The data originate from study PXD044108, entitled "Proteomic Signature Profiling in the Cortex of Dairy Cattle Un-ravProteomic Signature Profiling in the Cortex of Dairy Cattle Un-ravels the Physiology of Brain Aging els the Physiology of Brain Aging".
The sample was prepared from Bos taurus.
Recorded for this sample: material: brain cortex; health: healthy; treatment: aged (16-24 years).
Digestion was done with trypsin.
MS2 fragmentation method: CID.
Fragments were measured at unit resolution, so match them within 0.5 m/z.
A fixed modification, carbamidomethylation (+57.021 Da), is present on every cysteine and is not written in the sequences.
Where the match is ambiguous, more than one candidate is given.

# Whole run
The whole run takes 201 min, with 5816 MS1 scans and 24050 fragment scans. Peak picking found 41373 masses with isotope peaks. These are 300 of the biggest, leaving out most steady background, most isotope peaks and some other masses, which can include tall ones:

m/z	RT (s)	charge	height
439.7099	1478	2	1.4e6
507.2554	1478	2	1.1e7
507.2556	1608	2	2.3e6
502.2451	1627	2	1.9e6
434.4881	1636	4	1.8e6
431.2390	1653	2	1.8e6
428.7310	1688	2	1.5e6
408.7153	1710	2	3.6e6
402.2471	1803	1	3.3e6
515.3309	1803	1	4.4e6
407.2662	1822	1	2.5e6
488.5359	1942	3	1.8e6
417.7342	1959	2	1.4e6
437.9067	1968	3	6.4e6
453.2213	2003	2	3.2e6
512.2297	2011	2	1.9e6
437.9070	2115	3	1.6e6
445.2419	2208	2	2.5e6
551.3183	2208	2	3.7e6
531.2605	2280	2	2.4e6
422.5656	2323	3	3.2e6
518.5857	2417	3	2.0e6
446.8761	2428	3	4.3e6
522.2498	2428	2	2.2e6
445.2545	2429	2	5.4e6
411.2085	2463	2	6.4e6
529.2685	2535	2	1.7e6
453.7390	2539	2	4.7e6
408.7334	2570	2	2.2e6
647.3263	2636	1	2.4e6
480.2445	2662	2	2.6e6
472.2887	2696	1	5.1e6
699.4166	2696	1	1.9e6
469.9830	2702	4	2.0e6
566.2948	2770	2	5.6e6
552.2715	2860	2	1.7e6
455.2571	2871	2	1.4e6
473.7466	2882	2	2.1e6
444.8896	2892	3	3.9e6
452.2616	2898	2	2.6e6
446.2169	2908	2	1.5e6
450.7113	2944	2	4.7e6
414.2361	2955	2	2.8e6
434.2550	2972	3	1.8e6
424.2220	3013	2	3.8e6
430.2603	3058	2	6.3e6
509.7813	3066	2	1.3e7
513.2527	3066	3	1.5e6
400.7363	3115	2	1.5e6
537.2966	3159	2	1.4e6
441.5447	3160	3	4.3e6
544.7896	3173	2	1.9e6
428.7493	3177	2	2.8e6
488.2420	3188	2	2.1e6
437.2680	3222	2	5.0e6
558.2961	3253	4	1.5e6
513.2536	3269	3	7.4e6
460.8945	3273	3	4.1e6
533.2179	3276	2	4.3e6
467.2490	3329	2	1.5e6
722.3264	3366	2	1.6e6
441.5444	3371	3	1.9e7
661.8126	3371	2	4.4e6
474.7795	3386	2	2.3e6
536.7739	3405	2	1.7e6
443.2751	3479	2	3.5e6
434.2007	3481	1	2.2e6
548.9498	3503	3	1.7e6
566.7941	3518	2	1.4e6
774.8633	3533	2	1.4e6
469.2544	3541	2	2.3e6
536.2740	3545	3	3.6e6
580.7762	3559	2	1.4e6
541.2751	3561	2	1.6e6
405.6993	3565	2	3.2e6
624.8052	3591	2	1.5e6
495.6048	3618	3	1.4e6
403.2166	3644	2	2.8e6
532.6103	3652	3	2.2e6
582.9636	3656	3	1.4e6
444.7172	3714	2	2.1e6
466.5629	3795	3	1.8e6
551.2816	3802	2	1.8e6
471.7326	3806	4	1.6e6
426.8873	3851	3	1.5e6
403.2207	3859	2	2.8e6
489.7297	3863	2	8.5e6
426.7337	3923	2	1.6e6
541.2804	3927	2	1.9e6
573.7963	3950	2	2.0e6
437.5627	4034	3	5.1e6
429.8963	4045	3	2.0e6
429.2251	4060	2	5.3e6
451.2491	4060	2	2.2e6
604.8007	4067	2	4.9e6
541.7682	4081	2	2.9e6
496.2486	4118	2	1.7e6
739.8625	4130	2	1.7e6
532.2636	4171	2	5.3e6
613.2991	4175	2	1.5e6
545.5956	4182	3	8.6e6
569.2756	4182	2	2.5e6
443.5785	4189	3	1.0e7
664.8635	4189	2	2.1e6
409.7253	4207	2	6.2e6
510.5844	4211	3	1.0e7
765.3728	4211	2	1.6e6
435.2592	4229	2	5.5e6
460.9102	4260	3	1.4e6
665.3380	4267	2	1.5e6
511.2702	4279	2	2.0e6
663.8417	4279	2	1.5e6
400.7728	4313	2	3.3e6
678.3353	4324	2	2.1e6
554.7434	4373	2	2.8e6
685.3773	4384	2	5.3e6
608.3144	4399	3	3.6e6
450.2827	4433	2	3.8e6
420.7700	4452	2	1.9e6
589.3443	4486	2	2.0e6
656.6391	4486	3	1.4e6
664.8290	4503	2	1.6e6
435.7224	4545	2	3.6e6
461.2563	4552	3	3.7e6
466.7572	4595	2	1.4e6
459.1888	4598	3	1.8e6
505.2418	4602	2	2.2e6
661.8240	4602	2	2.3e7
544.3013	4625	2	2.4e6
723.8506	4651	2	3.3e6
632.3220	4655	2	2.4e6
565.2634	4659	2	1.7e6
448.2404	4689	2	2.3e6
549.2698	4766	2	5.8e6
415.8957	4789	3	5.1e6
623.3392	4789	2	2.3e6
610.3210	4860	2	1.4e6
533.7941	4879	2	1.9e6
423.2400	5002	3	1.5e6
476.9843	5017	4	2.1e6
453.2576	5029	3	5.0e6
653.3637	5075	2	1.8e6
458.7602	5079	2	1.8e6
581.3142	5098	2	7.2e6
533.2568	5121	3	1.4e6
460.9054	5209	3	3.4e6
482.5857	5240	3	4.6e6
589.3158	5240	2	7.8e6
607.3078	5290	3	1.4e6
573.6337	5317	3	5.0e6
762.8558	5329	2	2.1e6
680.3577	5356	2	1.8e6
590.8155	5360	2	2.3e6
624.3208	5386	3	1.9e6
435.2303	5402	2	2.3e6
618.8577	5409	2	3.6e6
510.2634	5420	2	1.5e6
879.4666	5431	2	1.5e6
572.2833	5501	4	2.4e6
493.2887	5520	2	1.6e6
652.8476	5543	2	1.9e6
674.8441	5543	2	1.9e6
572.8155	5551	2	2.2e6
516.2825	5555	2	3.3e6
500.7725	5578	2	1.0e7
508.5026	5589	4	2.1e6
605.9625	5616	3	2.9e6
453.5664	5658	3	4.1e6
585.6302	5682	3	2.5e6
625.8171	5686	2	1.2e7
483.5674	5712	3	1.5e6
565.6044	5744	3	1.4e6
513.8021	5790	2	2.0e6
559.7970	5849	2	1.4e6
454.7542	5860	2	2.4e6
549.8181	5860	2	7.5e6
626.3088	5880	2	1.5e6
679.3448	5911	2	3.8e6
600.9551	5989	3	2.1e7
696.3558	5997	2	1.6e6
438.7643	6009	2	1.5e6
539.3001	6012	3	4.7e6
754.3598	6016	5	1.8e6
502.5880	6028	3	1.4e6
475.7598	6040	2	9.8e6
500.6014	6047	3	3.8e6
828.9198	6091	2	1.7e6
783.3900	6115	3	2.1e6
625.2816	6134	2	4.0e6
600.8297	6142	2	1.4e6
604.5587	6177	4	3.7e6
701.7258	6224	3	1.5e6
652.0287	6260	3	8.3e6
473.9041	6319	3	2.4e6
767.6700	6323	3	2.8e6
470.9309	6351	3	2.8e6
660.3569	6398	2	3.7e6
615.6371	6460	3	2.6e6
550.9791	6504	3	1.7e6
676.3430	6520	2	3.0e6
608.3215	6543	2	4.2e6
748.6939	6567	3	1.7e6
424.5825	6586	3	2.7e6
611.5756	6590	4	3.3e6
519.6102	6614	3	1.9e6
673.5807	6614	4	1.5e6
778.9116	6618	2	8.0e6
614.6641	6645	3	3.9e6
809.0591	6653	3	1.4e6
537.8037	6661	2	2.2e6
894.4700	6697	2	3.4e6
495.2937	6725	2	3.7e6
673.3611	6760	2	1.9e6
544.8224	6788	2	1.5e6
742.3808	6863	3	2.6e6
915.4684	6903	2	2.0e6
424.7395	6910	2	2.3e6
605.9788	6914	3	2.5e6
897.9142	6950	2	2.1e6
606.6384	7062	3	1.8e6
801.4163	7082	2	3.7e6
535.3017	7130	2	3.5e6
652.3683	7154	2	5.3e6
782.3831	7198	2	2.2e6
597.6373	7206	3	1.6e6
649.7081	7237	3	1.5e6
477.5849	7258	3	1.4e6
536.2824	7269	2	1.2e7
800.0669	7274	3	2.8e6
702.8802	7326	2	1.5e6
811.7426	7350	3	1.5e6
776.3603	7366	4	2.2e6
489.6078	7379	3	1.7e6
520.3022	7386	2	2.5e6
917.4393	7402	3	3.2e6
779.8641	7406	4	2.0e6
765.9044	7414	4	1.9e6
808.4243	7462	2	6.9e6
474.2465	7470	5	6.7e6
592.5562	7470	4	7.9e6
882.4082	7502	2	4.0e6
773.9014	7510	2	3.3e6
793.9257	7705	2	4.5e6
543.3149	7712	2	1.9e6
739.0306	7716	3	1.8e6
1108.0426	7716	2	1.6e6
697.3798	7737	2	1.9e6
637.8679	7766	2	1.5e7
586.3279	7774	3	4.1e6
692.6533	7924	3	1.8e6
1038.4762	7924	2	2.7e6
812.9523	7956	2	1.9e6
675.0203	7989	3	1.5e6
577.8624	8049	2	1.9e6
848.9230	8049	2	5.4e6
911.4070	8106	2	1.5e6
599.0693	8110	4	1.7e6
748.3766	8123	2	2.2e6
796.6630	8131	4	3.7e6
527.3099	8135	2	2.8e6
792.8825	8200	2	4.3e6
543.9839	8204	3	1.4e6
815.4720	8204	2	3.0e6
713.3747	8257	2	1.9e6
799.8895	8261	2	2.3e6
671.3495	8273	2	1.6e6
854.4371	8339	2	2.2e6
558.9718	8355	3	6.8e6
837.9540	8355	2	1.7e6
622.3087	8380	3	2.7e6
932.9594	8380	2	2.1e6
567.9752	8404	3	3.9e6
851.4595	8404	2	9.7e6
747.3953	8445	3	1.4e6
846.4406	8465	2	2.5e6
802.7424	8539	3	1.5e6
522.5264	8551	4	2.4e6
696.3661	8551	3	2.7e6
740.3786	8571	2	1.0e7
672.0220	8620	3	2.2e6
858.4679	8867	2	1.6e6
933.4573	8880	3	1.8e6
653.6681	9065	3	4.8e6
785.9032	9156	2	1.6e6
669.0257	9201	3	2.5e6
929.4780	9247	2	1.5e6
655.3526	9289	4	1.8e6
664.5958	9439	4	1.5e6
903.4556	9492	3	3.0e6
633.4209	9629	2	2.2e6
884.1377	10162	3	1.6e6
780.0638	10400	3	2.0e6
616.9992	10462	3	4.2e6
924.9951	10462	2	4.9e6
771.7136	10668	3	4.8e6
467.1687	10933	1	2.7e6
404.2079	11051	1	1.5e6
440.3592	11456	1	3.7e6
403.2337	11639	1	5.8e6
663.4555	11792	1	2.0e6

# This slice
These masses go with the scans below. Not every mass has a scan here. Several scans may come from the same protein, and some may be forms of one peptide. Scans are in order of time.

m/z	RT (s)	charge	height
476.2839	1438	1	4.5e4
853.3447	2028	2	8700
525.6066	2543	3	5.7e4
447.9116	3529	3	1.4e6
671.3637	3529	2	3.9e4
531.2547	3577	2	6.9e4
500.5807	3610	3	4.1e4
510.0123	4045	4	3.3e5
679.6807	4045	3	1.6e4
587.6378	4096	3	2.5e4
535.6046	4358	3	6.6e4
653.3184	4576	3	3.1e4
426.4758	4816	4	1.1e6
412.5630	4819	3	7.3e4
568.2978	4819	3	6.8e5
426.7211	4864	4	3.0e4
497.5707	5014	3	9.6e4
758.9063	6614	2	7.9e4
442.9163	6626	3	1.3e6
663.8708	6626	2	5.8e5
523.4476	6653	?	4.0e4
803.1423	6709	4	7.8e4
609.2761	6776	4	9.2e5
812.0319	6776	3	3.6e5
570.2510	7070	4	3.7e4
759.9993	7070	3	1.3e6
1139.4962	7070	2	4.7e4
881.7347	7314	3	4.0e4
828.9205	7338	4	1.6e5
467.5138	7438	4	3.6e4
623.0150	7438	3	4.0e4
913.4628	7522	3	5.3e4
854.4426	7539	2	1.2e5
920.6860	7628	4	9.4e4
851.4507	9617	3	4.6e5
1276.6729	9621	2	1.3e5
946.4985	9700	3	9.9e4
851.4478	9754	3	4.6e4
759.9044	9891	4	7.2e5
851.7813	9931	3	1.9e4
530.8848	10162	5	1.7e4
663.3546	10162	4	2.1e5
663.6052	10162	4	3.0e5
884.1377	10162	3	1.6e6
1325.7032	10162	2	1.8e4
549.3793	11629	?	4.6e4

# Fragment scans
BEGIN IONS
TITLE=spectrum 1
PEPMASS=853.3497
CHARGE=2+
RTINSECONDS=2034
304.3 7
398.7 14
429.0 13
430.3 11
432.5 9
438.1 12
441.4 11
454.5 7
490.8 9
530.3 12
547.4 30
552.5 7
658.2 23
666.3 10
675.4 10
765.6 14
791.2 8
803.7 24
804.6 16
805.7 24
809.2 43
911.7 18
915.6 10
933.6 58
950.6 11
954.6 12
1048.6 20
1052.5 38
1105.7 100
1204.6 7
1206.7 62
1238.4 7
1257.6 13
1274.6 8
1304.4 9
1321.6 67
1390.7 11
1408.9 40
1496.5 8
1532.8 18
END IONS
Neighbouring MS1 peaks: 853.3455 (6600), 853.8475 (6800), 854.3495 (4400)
Peptide call: APESDTGDEEQDQER
Probability correct: 99%
Fragment assignments:
304.3 → y2
432.5 → y3
530.3 → y4-NH3
547.4 → y4
675.4 → y5
809.2 → y14-H2O++
915.6 → y7-H2O
933.6 → y7
1048.6 → y8
1105.7 → y9
1206.7 → y10
1257.6 → b12-NH3
1274.6 → b12
1321.6 → y11
1390.7 → y12-H2O
1408.9 → y12

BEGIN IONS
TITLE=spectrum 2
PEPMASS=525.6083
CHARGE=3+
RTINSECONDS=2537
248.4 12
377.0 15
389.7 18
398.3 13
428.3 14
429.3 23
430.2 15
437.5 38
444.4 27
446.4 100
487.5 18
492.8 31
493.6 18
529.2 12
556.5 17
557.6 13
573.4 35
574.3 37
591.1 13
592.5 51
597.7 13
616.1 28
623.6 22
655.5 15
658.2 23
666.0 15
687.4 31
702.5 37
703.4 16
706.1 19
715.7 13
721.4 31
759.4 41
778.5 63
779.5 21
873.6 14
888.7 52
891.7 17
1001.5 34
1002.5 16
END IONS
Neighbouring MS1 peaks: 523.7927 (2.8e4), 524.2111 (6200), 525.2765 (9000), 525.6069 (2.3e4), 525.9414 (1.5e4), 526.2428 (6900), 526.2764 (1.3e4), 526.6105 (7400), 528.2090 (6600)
Peptide call: RSEAEEGEIKTPTK
Probability correct: 99%
Fragment assignments:
248.4 → y2
437.5 → y8++
444.4 → b4
446.4 → y4
573.4 → b5
574.3 → y5
616.1 → b11++
655.5 → b12-H2O++
687.4 → y6
702.5 → b6
703.4 → b6 M+1
706.1 → b13-H2O++
759.4 → b7
873.6 → y8
888.7 → b8
1001.5 → b9
1002.5 → b9 M+1

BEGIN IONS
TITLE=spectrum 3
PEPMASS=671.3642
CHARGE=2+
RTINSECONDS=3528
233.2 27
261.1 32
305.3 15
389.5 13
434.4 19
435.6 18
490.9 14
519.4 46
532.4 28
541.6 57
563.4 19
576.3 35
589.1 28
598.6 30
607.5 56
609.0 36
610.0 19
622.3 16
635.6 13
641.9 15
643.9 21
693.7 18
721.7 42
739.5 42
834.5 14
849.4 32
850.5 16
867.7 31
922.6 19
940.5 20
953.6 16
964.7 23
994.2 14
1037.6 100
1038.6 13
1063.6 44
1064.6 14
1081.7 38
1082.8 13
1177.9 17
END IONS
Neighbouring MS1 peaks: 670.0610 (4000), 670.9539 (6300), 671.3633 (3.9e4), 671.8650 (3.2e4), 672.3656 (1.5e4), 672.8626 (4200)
Peptide call: FIVDKYRDGTK
Probability correct: 99%
Fragment assignments:
233.2 → a2
305.3 → y3
434.4 → y7++
519.4 → b8++
532.4 → y9-H2O++
541.6 → y9++
576.3 → y5
739.5 → y6
867.7 → y7
922.6 → b7
1037.6 → b8
1038.6 → b8 M+1
1081.7 → y9
1082.8 → y9 M+1

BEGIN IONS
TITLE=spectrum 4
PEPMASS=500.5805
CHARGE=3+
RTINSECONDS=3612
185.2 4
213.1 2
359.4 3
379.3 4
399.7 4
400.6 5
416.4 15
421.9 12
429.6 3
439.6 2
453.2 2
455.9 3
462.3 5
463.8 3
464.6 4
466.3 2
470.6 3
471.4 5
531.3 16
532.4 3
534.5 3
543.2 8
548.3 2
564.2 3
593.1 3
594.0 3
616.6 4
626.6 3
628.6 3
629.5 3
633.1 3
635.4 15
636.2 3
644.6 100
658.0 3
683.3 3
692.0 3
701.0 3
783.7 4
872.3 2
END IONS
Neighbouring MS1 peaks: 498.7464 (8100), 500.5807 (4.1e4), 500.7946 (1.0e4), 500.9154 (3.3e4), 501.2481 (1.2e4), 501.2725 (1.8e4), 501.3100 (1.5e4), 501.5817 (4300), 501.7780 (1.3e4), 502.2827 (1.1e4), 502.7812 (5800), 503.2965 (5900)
Peptide call: VITTHSSGWDGSPR
Probability correct: 99%
Fragment assignments:
185.2 → a2
416.4 → y4
531.3 → y5
532.4 → y5 M+1
543.2 → b10++ or y10++
635.4 → y12-H2O++
644.6 → y12++
701.0 → y13++
783.7 → b8

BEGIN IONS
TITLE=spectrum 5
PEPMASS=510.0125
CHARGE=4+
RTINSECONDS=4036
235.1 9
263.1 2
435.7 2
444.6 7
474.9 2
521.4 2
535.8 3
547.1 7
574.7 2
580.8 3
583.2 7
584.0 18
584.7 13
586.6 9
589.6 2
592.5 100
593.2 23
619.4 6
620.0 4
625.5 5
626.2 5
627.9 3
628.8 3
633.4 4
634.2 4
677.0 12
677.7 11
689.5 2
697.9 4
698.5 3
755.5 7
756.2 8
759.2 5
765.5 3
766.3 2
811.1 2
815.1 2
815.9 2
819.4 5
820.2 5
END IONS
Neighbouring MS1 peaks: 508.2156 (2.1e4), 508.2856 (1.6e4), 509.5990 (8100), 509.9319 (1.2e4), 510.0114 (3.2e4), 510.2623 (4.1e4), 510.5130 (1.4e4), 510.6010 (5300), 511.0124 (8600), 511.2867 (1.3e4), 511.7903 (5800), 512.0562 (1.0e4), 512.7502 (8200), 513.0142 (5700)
Peptide call: YVHKDETMRPSTAFQVK
Probability correct: 99%
Fragment assignments:
235.1 → a2
263.1 → b2
521.4 → y4
580.8 → b9++
586.6 → y15-H2O+++ or y15-NH3+++
592.5 → y5 or y15+++
633.4 → y11++
697.9 → y12++
819.4 → y14++

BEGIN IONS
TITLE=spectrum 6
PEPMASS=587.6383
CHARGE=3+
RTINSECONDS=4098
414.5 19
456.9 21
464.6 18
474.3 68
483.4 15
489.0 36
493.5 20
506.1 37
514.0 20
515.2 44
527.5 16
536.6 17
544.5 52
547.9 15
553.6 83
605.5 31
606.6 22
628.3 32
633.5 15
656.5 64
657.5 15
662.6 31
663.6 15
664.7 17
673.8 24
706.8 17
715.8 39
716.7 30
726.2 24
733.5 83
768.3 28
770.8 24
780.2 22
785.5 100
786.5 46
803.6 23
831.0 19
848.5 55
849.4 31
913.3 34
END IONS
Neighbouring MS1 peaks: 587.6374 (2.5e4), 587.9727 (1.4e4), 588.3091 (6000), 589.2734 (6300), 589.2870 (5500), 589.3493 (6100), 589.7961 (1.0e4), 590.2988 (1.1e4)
Peptide call: RLGSLEEKDQMEAVR
Probability correct: 99%
Fragment assignments:
414.5 → b4
474.3 → y4
489.0 → y8++
515.2 → b9++
527.5 → b5
553.6 → y9++
605.5 → y5
656.5 → b6
657.5 → b6 M+1
733.5 → y6
785.5 → b7
786.5 → b7 M+1
848.5 → y7
849.4 → y7 M+1

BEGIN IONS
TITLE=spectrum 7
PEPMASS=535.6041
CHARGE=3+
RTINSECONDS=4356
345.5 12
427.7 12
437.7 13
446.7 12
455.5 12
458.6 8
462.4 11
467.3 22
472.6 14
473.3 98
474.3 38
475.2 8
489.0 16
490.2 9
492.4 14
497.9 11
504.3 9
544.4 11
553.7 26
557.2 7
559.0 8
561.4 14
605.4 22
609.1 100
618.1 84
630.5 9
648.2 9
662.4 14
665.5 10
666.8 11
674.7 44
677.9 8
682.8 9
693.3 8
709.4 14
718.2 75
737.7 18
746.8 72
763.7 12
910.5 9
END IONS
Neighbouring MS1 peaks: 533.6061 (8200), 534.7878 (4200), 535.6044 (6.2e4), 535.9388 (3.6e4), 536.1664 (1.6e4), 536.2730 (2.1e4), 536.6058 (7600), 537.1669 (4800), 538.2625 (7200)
Relative to scan 6, this peptide measures about 156.10 Da lighter. The peaks in common include that scan's y5, y8++ and y9++.
Peptide call: LGSLEEKDQMEAVR
Probability correct: 99%
Fragment assignments:
345.5 → y3
489.0 → y8++
553.7 → y9++
557.2 → b10-H2O++
605.4 → y5
609.1 → y10-H2O++
618.1 → y10++
666.8 → b12++
674.7 → y11++
718.2 → y12++
746.8 → y13++

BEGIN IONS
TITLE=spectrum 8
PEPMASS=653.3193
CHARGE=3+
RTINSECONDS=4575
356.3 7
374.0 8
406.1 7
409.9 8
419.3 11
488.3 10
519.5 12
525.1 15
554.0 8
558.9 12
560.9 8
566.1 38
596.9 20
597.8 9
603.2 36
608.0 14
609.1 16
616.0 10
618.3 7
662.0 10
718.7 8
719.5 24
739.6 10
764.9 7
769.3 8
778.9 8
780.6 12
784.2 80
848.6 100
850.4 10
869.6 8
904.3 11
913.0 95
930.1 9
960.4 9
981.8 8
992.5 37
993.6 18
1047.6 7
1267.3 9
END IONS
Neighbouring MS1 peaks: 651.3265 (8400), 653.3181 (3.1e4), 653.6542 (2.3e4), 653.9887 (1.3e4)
Peptide call: IQDKLPAVTAREDEEED
Probability correct: 99%
Fragment assignments:
374.0 → y3-H2O
519.5 → b10++
566.1 → b15+++
596.9 → y10++
609.1 → b16+++
616.0 → y16+++
618.3 → y5-H2O
662.0 → b12++
719.5 → b13++
784.2 → b14++
848.6 → b15++
904.3 → y7-NH3 or b16-H2O++
913.0 → b16++
992.5 → y8
993.6 → y8 M+1

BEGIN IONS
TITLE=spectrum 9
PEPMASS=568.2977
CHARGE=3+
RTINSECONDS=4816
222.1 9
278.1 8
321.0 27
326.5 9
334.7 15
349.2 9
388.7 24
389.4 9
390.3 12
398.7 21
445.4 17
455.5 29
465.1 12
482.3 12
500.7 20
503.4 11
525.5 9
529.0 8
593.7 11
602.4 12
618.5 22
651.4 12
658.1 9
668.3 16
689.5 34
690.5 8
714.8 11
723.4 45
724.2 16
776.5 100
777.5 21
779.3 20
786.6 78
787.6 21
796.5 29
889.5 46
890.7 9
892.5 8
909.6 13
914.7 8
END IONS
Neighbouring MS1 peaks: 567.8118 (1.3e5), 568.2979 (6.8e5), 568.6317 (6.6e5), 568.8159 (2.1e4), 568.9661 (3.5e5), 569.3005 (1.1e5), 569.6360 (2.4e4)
Peptide call: EKNQWQLSADDLKK
Probability correct: 99%
Fragment assignments:
388.7 → y7++ or y3
445.4 → y8++
455.5 → b7-H2O++
503.4 → y4
602.4 → y10++
618.5 → y5
689.5 → y6
690.5 → y6 M+1
723.4 → y12++
776.5 → y7
777.5 → y7 M+1
779.3 → b13++ or y13-NH3++
786.6 → a6
796.5 → b6-H2O
889.5 → y8
890.7 → y8 M+1
909.6 → b7-H2O

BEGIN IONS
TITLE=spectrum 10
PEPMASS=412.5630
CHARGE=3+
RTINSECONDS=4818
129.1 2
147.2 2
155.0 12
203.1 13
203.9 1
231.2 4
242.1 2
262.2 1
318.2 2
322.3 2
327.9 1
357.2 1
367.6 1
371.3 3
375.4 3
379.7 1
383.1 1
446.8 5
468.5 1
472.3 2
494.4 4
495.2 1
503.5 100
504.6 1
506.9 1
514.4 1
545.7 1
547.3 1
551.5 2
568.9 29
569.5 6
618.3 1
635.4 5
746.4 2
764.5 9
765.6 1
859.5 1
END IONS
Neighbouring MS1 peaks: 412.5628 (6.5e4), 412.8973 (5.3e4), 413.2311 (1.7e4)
Peptide call: VMLKEPYIDK
Probability correct: 99%
Fragment assignments:
203.1 → a2
231.2 → b2
318.2 → y5++
375.4 → y3
446.8 → y7++
494.4 → y8-H2O++
503.5 → y8++
568.9 → y9++
635.4 → y5
764.5 → y6
765.6 → y6 M+1

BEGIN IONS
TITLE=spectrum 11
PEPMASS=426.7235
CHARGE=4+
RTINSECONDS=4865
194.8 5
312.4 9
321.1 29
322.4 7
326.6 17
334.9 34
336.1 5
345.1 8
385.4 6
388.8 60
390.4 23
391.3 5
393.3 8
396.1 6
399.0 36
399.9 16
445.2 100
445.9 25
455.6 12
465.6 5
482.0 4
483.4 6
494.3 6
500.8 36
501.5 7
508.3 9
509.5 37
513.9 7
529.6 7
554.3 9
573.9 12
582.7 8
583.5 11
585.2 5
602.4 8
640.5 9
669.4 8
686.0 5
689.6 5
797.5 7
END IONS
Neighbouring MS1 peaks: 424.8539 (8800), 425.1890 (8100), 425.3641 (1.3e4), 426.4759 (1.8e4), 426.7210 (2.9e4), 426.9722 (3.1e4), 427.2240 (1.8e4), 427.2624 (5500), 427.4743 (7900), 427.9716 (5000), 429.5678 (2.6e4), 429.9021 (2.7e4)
Peptide call: EKN(deam)QWQLSADDLKK
Probability correct: 35%
Not ruled out: EKNQ(deam)WQLSADDLKK, probability 15%; ESKEETPEVTKGLEK, probability 15%; something unlisted, probability 35%
Fragment assignments for the first candidate:
194.8 → y3++
388.8 → y7++
445.2 → y8++
455.6 → b7-H2O++
508.3 → b8++
509.5 → y9++
602.4 → y10++
669.4 → b5-H2O
689.6 → y6
797.5 → b6-H2O

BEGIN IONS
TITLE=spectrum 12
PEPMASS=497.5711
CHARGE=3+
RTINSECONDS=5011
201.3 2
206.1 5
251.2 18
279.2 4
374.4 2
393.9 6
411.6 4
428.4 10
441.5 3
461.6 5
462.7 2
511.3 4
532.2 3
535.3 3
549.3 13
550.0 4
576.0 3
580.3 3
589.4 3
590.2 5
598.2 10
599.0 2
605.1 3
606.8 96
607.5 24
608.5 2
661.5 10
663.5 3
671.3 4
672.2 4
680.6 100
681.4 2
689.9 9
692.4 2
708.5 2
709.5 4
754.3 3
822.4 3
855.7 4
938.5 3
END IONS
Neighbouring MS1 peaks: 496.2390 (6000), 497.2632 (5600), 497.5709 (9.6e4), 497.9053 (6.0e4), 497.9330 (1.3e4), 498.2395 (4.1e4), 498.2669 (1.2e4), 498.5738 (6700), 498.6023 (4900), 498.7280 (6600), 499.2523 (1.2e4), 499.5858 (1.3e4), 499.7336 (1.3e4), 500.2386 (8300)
Peptide call: MFDLETNEHVQK
Probability correct: 99%
Fragment assignments:
251.2 → a2
279.2 → b2
374.4 → y3
428.4 → y7++
511.3 → y4
549.3 → y9++
598.2 → y10-H2O++ or y10-NH3++
606.8 → y10++
680.6 → y11++
754.3 → y6

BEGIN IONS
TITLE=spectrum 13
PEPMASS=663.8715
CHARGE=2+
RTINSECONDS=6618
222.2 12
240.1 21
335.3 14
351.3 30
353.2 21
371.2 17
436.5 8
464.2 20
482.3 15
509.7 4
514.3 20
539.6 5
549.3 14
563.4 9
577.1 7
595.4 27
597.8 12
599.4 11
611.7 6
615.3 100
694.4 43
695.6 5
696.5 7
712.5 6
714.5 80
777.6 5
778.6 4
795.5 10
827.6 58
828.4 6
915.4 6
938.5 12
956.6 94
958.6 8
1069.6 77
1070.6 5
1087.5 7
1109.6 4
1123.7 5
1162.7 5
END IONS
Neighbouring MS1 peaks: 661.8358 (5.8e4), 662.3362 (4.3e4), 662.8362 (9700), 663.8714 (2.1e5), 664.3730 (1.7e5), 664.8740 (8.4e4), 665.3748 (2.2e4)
Peptide call: EKIELVTYFGK
Probability correct: 99%
Fragment assignments:
240.1 → b2-H2O
351.3 → y3
353.2 → b3-H2O
371.2 → b3
482.3 → b4-H2O
514.3 → y4
595.4 → b5-H2O
599.4 → y10++
615.3 → y5
694.4 → b6-H2O
696.5 → y6-H2O
712.5 → b6
714.5 → y6
795.5 → b7-H2O
827.6 → y7
828.4 → y7 M+1
938.5 → y8-H2O
956.6 → y8
958.6 → b8-H2O
1069.6 → y9
1070.6 → y9 M+1
1123.7 → b9
1162.7 → b10-H2O

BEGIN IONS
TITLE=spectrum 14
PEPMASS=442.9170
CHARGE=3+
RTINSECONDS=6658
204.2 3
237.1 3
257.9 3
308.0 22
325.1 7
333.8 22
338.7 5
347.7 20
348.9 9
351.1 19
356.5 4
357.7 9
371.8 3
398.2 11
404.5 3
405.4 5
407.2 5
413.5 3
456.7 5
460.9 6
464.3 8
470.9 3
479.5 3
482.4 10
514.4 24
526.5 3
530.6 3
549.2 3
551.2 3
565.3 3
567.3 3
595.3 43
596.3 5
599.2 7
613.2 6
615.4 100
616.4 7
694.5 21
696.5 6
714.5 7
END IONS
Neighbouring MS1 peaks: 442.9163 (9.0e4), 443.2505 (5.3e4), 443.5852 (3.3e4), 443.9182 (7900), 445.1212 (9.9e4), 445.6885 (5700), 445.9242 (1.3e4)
The same neutral mass as scan 13, at another charge. Shared peaks include scan 13's y4, y5 and y6.
Peptide call: EKIELVTYFGK
Probability correct: 99%
Fragment assignments:
204.2 → y2
308.0 → y5++
347.7 → b6-H2O++
357.7 → y6++
398.2 → b7-H2O++
482.4 → b4-H2O
514.4 → y4
595.3 → b5-H2O
596.3 → b5-H2O M+1
615.4 → y5
616.4 → y5 M+1
694.5 → b6-H2O
714.5 → y6

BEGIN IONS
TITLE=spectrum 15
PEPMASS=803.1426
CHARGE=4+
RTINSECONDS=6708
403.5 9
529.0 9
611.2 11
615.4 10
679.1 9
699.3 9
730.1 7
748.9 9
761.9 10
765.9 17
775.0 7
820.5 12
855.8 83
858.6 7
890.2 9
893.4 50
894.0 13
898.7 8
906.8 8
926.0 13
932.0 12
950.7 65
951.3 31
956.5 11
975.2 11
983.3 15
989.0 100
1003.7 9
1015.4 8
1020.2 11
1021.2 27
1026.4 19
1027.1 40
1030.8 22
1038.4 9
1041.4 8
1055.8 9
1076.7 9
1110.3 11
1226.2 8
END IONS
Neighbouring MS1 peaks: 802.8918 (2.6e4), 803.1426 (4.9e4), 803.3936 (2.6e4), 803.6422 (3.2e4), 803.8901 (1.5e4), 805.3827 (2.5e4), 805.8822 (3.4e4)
Peptide call: MNNGDIDLTSDRYSMVGGNLVINNPDKQK as its M+1 isotope
Probability correct: 40%
Not ruled out: MNNGDIDLTSDRYSMVGGN(deam)LVINNPDKQK, probability 20%; MNN(deam)GDIDLTSDRYSMVGGNLVINNPDKQK, probability 10%; MNNGDIDLTSDRYSMVGGNLVINN(deam)PDKQK, probability 10%; something unlisted, probability 20%
Fragment assignments for the first candidate:
403.5 → y3
615.4 → y5
855.8 → y23+++
893.4 → y24+++
906.8 → b16++
950.7 → y26+++
956.5 → y8
1021.2 → b19++
1055.8 → y9

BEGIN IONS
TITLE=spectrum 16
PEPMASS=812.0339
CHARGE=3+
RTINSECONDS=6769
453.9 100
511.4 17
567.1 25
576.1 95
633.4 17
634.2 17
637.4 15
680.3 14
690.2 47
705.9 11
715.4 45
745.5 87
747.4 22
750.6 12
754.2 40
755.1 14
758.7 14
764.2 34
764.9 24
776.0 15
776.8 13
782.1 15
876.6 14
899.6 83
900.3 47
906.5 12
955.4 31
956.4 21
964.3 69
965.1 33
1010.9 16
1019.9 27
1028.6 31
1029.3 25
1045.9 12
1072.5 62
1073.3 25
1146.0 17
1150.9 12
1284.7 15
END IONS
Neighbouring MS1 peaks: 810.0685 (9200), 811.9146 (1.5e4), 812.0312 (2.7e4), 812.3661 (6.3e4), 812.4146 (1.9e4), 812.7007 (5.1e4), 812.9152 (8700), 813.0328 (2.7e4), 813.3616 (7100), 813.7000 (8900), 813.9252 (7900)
Peptide call: GSFSEEYKQLDEDLAACCRR
Probability correct: 99%
Fragment assignments:
453.9 → y7++
511.4 → y8++
576.1 → y9++ or b10-H2O++
633.4 → y10++
690.2 → y11++
715.4 → y17+++
754.2 → y12++ or b19+++
764.2 → y18+++
764.9 → b13++
899.6 → y14++
906.5 → y7
964.3 → y15++
1028.6 → y16++
1072.5 → y17++
1146.0 → y18++
1284.7 → b11

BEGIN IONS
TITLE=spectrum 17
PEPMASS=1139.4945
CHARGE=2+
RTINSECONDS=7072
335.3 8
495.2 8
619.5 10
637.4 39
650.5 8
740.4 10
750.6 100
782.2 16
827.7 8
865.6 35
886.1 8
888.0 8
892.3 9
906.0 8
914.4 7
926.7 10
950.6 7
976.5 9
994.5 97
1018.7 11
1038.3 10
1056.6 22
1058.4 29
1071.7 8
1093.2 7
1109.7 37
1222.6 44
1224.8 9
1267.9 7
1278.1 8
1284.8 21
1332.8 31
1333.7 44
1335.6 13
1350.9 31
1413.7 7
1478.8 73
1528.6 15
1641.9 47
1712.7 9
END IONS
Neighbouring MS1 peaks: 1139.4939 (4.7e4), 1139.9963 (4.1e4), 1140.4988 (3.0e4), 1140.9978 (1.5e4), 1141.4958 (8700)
Relative to scan 16, the neutral mass is about 156.11 Da lighter. Recurring here: scan 16's b11. Moved by the same mass, divided by the ion's charge: scan 16's y7 to 750.6 (y6 here), y15++ to 886.1 (y14++ here), y16++ to 950.6 (y15++ here).
Peptide call: GSFSEEYKQLDEDLAACCR
Probability correct: 99%
Fragment assignments:
335.3 → y2
495.2 → y3
619.5 → b6-H2O or y5-H2O
637.4 → y5 or b6
750.6 → y6
865.6 → y7
886.1 → y14++
950.6 → y15++
976.5 → y8-H2O
994.5 → y8
1056.6 → b9
1109.7 → y9
1222.6 → y10
1284.8 → b11
1333.7 → y11-NH3
1350.9 → y11
1413.7 → b12
1478.8 → y12
1641.9 → y13
1712.7 → b15

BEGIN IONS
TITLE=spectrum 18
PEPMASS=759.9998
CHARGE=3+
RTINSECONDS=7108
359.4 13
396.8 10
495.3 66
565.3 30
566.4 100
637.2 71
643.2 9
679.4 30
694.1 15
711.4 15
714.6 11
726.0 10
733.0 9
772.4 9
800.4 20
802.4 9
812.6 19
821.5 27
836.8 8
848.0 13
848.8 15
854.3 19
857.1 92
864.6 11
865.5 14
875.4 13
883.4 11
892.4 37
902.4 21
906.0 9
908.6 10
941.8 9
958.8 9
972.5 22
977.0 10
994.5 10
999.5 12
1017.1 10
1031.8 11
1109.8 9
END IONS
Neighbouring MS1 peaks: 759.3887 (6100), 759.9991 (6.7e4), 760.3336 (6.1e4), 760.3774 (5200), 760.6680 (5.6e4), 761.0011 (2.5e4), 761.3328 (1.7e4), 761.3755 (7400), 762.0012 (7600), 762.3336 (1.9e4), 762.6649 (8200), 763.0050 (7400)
Same neutral mass as scan 17, at another charge. Recurring here: that scan's y3, y7 and y8.
Peptide call: GSFSEEYKQLDEDLAACCR
Probability correct: 99%
Fragment assignments:
495.3 → y3
566.4 → y4
637.2 → y5 or b6
643.2 → b11++
772.4 → a7
800.4 → b7
812.6 → b14-H2O++ or y13-H2O++
821.5 → y13++ or b14++
848.0 → b15-H2O++
857.1 → b15++
865.5 → y7
892.4 → b16++
972.5 → b17++
994.5 → y8

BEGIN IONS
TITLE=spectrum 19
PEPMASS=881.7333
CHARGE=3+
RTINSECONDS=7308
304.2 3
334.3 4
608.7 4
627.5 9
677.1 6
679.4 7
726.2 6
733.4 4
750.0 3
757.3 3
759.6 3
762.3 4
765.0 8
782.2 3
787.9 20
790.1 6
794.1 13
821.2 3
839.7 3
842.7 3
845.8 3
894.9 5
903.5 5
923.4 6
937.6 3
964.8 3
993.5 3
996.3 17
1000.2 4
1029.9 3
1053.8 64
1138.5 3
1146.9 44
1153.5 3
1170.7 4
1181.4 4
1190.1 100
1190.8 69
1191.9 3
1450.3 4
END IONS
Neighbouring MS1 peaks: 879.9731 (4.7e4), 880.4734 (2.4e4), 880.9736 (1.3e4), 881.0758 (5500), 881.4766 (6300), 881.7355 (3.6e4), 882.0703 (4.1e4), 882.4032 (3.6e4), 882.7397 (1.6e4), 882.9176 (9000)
Peptide call: TYSWDNAQVILVGNKCDMEDER
Probability correct: 50%
Not ruled out: TYSWDNAQVLLVGNKCDMEDER, probability 50%
Fragment assignments for the first candidate:
304.2 → y2
627.5 → y10++
677.1 → y11++
679.4 → y5
733.4 → y12++
765.0 → y19+++
787.9 → y20-H2O+++
790.1 → y13++
794.1 → y6 or y20+++
821.2 → b7-NH3
839.7 → y14++
845.8 → b15++
903.5 → y15++
996.3 → y17++
1053.8 → y18++
1146.9 → y19++
1170.7 → b20++
1190.1 → y20++

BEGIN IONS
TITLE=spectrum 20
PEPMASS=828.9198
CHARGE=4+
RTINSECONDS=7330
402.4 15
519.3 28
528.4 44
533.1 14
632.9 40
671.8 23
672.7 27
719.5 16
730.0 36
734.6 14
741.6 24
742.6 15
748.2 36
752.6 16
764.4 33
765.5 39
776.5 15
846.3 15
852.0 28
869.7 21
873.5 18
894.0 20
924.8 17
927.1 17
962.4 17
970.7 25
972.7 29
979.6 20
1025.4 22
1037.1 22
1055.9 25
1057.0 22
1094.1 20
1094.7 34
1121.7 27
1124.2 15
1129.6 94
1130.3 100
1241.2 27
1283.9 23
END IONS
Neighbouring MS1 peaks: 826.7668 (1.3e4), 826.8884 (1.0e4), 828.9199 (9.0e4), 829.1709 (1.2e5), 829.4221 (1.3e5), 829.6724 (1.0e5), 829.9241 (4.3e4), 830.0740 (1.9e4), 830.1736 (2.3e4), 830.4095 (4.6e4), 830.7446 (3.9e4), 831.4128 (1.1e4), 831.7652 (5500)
Peptide call: AFNNKGDGPYSLTAVIHSAQDAPSEAPTAVGVK
Probability correct: 90%
Fragment assignments:
402.4 → y4
528.4 → y11++
533.1 → b10++
671.8 → y7
730.0 → b21+++
764.4 → y16++
972.7 → b19++
1025.4 → y21++
1055.9 → y11
1094.1 → b21++
1129.6 → b22++
1283.9 → y26++

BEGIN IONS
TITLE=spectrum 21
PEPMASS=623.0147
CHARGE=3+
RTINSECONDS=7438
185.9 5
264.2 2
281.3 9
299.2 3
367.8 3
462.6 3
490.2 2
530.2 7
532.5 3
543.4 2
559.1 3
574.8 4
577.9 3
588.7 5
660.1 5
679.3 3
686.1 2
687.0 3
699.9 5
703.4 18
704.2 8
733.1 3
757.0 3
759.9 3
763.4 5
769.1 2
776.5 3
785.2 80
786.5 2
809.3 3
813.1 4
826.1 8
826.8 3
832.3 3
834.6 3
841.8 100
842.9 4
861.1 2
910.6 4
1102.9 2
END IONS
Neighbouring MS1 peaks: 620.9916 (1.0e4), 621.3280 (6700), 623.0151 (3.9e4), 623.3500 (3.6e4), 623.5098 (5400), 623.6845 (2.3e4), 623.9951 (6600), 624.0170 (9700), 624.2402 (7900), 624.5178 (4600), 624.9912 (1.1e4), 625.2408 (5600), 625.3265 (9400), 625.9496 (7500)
Peptide call: GKLYSLGSGRWMLSLAK
Probability correct: 90%
Fragment assignments:
281.3 → b3-H2O
299.2 → b3
574.8 → y10++
703.4 → y13++
769.1 → b14++
785.2 → y14++
841.8 → y15++
861.1 → b16++

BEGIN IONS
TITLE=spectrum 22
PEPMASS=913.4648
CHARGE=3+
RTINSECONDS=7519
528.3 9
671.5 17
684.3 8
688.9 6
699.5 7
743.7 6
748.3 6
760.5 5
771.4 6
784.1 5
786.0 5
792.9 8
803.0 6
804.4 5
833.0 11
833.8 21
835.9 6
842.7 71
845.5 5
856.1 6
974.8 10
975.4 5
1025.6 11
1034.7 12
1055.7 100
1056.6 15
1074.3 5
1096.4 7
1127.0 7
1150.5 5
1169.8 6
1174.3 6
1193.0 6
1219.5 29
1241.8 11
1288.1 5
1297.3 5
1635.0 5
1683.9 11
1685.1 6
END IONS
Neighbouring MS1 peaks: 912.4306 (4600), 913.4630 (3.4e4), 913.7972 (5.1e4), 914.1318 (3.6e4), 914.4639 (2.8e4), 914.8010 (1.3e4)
Compared with scan 20, the neutral mass is about 574.28 Da lighter. The peaks in common include that scan's y7, y11 and y11++. Moved by the same mass, divided by the ion's charge: scan 20's b22++ to 842.7 (b17++ here).
Peptide call: GDGPYSLTAVIHSAQDAPSEAPTAVGVK
Probability correct: 60%
Not ruled out: something unlisted, probability 40%
Fragment assignments:
528.3 → y11++
671.5 → y7
833.0 → y17++
833.8 → b17-H2O++ or b17-NH3++
842.7 → b17++
974.8 → y20++
1034.7 → b21++
1055.7 → y11
1056.6 → y11 M+1
1241.8 → y13
1683.9 → b17

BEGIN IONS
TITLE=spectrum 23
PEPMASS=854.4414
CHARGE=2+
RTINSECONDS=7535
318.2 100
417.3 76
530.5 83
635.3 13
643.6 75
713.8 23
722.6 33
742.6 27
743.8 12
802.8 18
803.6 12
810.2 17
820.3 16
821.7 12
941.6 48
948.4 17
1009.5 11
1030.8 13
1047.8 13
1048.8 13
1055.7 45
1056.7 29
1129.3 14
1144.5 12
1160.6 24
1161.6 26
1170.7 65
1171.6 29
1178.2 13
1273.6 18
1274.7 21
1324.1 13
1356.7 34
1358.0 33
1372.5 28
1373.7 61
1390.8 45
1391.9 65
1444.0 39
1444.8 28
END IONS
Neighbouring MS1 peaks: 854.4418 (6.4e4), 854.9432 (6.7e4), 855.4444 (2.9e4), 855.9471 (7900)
Peptide call: TYSWDNAQVILVGNK
Probability correct: 50%
Not ruled out: TYSWDNAQVLLVGNK, probability 50%
Fragment assignments for the first candidate:
318.2 → y3
417.3 → y4
530.5 → y5
635.3 → b5-H2O
643.6 → y6
722.6 → y13++
742.6 → y7
743.8 → y7 M+1
820.3 → b7-H2O
941.6 → y9
948.4 → b8-H2O
1055.7 → y10
1056.7 → y10 M+1
1160.6 → b10-H2O
1161.6 → b10-NH3
1170.7 → y11
1171.6 → y11 M+1
1273.6 → b11-H2O
1274.7 → b11-NH3
1356.7 → y12
1373.7 → b12-NH3
1390.8 → b12
1444.0 → y13
1444.8 → y13 M+1

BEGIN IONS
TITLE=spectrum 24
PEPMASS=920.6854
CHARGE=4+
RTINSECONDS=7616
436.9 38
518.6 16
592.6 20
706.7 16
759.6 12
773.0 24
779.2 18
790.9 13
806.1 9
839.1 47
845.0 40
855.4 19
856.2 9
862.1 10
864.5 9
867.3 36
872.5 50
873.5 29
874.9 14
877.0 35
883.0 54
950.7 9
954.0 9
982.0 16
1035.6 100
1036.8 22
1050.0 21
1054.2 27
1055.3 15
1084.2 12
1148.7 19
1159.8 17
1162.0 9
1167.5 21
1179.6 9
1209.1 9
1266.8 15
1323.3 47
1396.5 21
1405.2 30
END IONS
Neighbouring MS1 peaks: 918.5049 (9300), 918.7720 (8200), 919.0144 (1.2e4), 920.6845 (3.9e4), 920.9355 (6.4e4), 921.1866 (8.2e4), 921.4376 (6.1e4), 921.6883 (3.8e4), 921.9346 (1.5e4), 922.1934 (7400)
Peptide call: YGHGVSEEDKGFGPIFEEQPINTIYPEESPEGK
Probability correct: 90%
Fragment assignments:
436.9 → y8++
518.6 → y9++
845.0 → b23+++
855.4 → y8-NH3
872.5 → y8
873.5 → y8 M+1
1035.6 → y9
1036.8 → y9 M+1
1054.2 → y18++ or b19++
1148.7 → y10
1266.8 → b23++
1323.3 → b24++

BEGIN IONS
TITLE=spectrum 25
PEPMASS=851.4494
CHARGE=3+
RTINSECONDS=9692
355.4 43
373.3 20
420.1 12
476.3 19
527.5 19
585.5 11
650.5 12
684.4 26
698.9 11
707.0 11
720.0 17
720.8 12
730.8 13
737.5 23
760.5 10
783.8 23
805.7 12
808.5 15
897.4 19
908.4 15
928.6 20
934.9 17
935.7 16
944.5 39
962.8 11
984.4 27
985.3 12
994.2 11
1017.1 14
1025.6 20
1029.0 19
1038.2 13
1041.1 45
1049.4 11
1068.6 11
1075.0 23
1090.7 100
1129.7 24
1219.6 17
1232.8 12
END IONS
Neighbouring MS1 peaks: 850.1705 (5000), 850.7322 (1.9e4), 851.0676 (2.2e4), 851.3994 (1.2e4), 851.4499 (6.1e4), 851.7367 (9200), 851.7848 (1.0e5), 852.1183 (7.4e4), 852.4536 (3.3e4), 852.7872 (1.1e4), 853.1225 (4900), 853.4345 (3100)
Peptide call: LEQLFELADQYQYQVVLVEPK
Probability correct: 90%
Fragment assignments:
373.3 → y3
585.5 → y5
684.4 → y6
760.5 → b6
897.4 → y15++
934.9 → b15++
944.5 → b8
984.4 → b16++
1041.1 → b17++
1090.7 → b18++

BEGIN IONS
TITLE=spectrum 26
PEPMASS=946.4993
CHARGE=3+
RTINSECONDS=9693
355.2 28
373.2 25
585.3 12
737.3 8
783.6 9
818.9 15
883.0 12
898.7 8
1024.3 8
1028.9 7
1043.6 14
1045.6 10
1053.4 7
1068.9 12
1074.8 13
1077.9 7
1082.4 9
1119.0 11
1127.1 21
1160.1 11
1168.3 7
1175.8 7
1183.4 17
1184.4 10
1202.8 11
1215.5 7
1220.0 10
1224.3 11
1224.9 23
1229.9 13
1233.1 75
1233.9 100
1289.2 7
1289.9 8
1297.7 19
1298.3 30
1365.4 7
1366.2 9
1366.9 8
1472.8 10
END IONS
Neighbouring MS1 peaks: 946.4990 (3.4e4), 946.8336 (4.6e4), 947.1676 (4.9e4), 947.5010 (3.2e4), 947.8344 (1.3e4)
Against scan 25, this peptide measures about 285.15 Da heavier. Shared peaks include scan 25's y3 and y5. Shifted by that mass, divided by the ion's charge: scan 25's b6 to 1045.6 (b8 here), b15++ to 1077.9 (b17++ here), b16++ to 1127.1 (b18++ here), b18++ to 1233.1 (b20++ here).
Peptide call: ERLEQLFELADQYQYQVVLVEPK
Probability correct: 99%
Fragment assignments:
355.2 → y3-H2O
373.2 → y3
585.3 → y5
737.3 → b12++
783.6 → y7
818.9 → b13++
1045.6 → b8
1068.9 → b17-H2O++
1074.8 → y9
1077.9 → b17++
1127.1 → b18++
1202.8 → y10
1220.0 → y20++
1224.3 → b20-H2O++
1233.1 → b20++
1297.7 → b21++
1472.8 → b12

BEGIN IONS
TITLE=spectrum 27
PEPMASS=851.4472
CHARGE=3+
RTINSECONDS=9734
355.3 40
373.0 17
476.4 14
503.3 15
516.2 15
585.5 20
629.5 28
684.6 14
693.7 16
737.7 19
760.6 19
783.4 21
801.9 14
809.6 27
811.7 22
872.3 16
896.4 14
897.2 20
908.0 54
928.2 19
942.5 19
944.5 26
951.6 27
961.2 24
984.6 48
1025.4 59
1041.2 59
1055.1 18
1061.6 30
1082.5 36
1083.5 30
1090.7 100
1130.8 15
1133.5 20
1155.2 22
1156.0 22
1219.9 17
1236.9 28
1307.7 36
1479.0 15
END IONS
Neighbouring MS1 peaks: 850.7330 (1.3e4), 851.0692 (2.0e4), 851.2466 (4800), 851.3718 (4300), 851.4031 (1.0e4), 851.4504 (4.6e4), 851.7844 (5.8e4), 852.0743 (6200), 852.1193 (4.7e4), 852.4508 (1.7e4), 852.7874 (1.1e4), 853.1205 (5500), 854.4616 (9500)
Same precursor as scan 25. Shared peaks include scan 25's b6, b8, b16++, b17++, b18++, y3, y6 and y15++.
Peptide call: LEQLFELADQYQYQVVLVEPK
Probability correct: 99%
Fragment assignments:
355.3 → y3-H2O
373.0 → y3
585.5 → y5 or b10-H2O++
684.6 → y6
760.6 → b6
783.4 → y7
897.2 → y15++
944.5 → b8
984.6 → b16++
1041.2 → b17++
1090.7 → b18++
1155.2 → b19++
1156.0 → y19++

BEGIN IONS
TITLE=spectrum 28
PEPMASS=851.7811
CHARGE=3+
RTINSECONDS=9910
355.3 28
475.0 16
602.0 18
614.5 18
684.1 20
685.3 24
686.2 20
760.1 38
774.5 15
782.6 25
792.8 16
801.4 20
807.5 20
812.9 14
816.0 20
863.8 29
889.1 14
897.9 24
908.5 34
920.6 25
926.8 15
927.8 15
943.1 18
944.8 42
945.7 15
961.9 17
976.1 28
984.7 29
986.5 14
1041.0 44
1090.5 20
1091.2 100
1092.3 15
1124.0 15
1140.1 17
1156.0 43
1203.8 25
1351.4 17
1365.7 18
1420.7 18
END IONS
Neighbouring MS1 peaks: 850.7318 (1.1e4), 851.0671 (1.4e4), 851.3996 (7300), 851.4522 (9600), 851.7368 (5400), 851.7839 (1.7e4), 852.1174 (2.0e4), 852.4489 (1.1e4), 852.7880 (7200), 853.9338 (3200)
Peptide call: LEQLFELADQYQYQVVLVEPK as its M+1 isotope
Probability correct: 25%
Not ruled out: something unlisted, probability 75%
Fragment assignments:
602.0 → y10++
684.1 → y6
760.1 → b6
961.9 → y16++
984.7 → b16++
1041.0 → b17++
1090.5 → b18++
1156.0 → y19++
1203.8 → b20++
1365.7 → y11

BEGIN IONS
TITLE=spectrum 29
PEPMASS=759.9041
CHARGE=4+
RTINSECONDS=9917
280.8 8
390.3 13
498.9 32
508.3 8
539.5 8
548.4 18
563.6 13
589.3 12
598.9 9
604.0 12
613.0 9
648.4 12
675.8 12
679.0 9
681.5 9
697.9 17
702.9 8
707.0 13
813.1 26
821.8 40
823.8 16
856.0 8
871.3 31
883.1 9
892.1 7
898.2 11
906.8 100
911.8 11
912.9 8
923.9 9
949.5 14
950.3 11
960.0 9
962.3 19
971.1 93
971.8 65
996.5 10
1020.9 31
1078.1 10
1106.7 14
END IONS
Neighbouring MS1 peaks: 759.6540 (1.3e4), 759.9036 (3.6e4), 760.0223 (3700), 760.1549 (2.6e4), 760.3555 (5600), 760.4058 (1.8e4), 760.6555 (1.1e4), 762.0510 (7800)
Peptide call: AHITLGCAGDVEAVQTGIDLLEIVRQEK as its M+1 isotope
Probability correct: 85%
Not ruled out: something unlisted, probability 15%
Fragment assignments:
280.8 → y4++
498.9 → b10++
548.4 → b11++ or y14+++
613.0 → b12++
648.4 → b13++
697.9 → b14++
707.0 → y12++
821.8 → y14++
871.3 → y15++
906.8 → y16++
971.1 → y17++
996.5 → b10
1020.9 → y18++
1078.1 → y19++
1106.7 → y20++

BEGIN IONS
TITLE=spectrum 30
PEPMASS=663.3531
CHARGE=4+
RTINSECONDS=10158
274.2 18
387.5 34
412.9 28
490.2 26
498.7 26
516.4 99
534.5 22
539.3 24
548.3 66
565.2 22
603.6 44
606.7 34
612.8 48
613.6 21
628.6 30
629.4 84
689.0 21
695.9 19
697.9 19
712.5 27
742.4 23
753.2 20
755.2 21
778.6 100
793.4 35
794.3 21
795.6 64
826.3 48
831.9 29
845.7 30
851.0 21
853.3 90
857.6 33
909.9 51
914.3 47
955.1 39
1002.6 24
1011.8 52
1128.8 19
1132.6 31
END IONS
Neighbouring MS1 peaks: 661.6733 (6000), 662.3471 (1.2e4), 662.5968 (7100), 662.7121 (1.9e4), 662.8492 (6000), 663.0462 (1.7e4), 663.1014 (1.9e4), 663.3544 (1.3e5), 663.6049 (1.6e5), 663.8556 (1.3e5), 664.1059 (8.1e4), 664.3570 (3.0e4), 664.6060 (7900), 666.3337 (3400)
Peptide call: AHITLGCAGDVEAVQTGIDLLEIVR
Probability correct: 99%
Fragment assignments:
274.2 → y2
387.5 → y3
412.9 → b8++
498.7 → b10++
516.4 → y4
548.3 → b11++
565.2 → y10++
612.8 → b12++
629.4 → y5
689.0 → b14-H2O++
697.9 → b14++
742.4 → y6
753.2 → b15-H2O++
778.6 → y14++
831.9 → b17-H2O++
857.6 → y7
914.3 → y17++
955.1 → b19++
1002.6 → b20-H2O++
1011.8 → b20++
1128.8 → y10
1132.6 → b22++

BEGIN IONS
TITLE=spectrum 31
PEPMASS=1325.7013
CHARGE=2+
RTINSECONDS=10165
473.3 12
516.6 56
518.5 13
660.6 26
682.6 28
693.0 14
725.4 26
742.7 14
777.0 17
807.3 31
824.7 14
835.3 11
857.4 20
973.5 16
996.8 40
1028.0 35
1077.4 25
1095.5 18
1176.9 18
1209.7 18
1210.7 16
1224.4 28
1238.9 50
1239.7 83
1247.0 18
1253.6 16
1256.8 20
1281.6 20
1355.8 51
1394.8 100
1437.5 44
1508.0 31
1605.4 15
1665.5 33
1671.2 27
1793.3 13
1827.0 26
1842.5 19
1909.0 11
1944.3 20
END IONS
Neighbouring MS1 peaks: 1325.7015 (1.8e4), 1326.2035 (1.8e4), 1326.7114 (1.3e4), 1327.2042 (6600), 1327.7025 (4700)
The same neutral mass as scan 30, in a different charge state and at about the same time. Recurring here: scan 30's y4, y6 and y7.
Peptide call: AHITLGCAGDVEAVQTGIDLLEIVR
Probability correct: 90%
Fragment assignments:
516.6 → y4
518.5 → b5-H2O
725.4 → a7
742.7 → y6
824.7 → b8
857.4 → y7
996.8 → b10
1028.0 → y9
1095.5 → b11
1224.4 → b12
1238.9 → b24++
1239.7 → y11-NH3
1256.8 → y11
1281.6 → y24-H2O++
1355.8 → y12
1394.8 → b14
1827.0 → y17
1909.0 → b19

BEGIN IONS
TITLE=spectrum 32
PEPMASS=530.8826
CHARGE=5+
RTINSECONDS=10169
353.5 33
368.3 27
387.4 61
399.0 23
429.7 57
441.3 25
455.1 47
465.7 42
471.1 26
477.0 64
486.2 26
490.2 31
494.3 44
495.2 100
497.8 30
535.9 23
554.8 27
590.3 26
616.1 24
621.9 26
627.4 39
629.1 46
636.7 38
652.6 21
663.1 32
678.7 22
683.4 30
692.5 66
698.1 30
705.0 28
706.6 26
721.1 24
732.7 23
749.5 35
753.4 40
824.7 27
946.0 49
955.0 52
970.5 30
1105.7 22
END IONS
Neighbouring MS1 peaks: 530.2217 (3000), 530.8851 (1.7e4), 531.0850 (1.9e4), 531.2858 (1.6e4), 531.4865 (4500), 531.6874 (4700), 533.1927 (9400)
Same neutral mass as scan 30, in a different charge state and at about the same time. Shared peaks include scan 30's b14++, b19++ and y3.
Peptide call: AHITLGCAGDVEAVQTGIDLLEIVR
Probability correct: 90%
Fragment assignments:
387.4 → y3
441.3 → b9++
486.2 → y8++
629.1 → y11++ or y5
678.7 → y12++
698.1 → b14++
705.0 → y13-H2O++
753.4 → b7
824.7 → b8
955.0 → b19++
970.5 → y8
1105.7 → y21-H2O++

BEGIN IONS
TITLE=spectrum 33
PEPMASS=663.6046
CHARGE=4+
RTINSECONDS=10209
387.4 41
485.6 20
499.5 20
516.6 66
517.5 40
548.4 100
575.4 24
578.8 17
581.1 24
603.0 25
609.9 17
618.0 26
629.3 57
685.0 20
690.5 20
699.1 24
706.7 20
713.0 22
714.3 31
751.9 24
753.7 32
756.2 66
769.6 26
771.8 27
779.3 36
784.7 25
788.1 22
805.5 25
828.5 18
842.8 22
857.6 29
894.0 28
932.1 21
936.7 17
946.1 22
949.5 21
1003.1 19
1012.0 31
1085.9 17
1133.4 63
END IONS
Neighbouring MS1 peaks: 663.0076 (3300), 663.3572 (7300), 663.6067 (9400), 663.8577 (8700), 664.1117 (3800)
Peptide call: AHITLGCAGDVEAVQTGIDLLEIVR as its M+1 isotope
Probability correct: 75%
Not ruled out: AHITLGCAGDVEAVQ(deam)TGIDLLEIVR, probability 10%
Fragment assignments for the first candidate:
387.4 → y3
516.6 → y4
548.4 → b11++
575.4 → b6-H2O
629.3 → y5 or y11++
714.3 → y13++
769.6 → y14-H2O++
857.6 → y7
946.1 → b19-H2O++
949.5 → y18++
1012.0 → b20++

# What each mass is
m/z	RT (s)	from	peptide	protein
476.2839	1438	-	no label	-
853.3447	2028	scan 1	APESDTGDEEQDQER	EPB41L1
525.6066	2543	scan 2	RSEAEEGEIKTPTK	EPB41L1
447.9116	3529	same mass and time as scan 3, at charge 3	FIVDKYRDGTK	CNP
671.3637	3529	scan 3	FIVDKYRDGTK	CNP
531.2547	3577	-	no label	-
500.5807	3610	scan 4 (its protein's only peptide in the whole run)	VITTHSSGWDGSPR	MAP6D1 (rests on one peptide)
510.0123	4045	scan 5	YVHKDETMRPSTAFQVK	CNTN1
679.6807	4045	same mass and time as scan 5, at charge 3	YVHKDETMRPSTAFQVK	CNTN1
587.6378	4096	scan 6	RLGSLEEKDQMEAVR	DPP6
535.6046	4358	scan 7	LGSLEEKDQMEAVR	DPP6
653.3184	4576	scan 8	IQDKLPAVTAREDEEED	DPP6
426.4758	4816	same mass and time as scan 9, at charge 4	EKNQWQLSADDLKK	CNP
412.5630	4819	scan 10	VMLKEPYIDK	DPP6
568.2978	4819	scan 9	EKNQWQLSADDLKK	CNP
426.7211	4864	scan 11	EKN(deam)QWQLSADDLKK (only a guess)	CNP, if the peptide is right
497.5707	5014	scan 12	MFDLETNEHVQK	DPP6
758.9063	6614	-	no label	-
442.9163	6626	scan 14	EKIELVTYFGK	CNP
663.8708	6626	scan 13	EKIELVTYFGK	CNP
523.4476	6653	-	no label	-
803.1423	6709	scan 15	MNNGDIDLTSDRYSMVGGNLVINNPDKQK as its M+1 isotope (only a guess)	CNTN1, if the peptide is right
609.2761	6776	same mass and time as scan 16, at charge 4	GSFSEEYKQLDEDLAACCRR	CNP
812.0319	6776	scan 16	GSFSEEYKQLDEDLAACCRR	CNP
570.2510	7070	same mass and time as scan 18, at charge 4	GSFSEEYKQLDEDLAACCR	CNP
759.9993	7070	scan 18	GSFSEEYKQLDEDLAACCR	CNP
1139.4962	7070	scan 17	GSFSEEYKQLDEDLAACCR	CNP
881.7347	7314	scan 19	TYSWDNAQVILVGNKCDMEDER (I or L uncertain)	RAB3A (or a close relative)
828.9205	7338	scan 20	AFNNKGDGPYSLTAVIHSAQDAPSEAPTAVGVK	CNTN1
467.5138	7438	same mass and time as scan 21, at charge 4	GKLYSLGSGRWMLSLAK	CNP
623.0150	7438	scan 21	GKLYSLGSGRWMLSLAK	CNP
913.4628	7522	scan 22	GDGPYSLTAVIHSAQDAPSEAPTAVGVK (uncertain)	CNTN1, if the peptide is right
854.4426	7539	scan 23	TYSWDNAQVILVGNK (I or L uncertain)	RAB3A (or a close relative)
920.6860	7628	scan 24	YGHGVSEEDKGFGPIFEEQPINTIYPEESPEGK	CNTN1
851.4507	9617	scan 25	LEQLFELADQYQYQVVLVEPK	CNP
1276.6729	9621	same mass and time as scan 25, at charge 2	LEQLFELADQYQYQVVLVEPK	CNP
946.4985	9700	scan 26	ERLEQLFELADQYQYQVVLVEPK	CNP
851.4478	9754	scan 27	LEQLFELADQYQYQVVLVEPK	CNP
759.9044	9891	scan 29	AHITLGCAGDVEAVQTGIDLLEIVRQEK as its M+1 isotope	CNP
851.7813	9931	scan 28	LEQLFELADQYQYQVVLVEPK as its M+1 isotope (only a guess)	CNP, if the peptide is right
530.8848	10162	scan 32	AHITLGCAGDVEAVQTGIDLLEIVR	CNP
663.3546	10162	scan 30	AHITLGCAGDVEAVQTGIDLLEIVR	CNP
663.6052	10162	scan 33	AHITLGCAGDVEAVQTGIDLLEIVR as its M+1 isotope (uncertain)	CNP
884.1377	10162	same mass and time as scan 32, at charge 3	AHITLGCAGDVEAVQTGIDLLEIVR	CNP
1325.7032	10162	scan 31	AHITLGCAGDVEAVQTGIDLLEIVR	CNP
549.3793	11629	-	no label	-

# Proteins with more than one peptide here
- Scans 1 and 2: 2 peptides of Erythrocyte membrane protein band 4.1 like 1 (EPB41L1, A0A3Q1MGI4). These scans cover residues 465-478 and 599-613 of its 904 residues.
- Scans 3, 9, 13, 14, 16, 17, 18, 21, 25, 26, 27, 29, 30, 31, 32 and 33: 10 peptides of 2',3'-cyclic-nucleotide 3'-phosphodiesterase (CNP, P06623). These scans cover residues 49-59, 74-93, 108-130, 142-155, 213-223, 308-335 and 349-365 of its 400 residues. Scans 11 and 28 may belong here too.
- Scans 5, 20 and 24: 3 peptides of Contactin-1 (CNTN1, Q28106). These scans cover residues 28-60, 767-783 and 786-818 of its 1018 residues. Scans 15 and 22 may belong here too.
- Scans 6, 7, 8, 10 and 12: 5 peptides of A-type potassium channel modulatory protein DPP6 (DPP6, P42659). These scans cover residues 571-582, 677-701 and 847-863 of its 863 residues.
- Scans 19 and 23: 2 peptides of Ras-related protein Rab-3A (RAB3A, P11023). These scans cover residues 122-143 of its 220 residues. Each could also come from a close relative.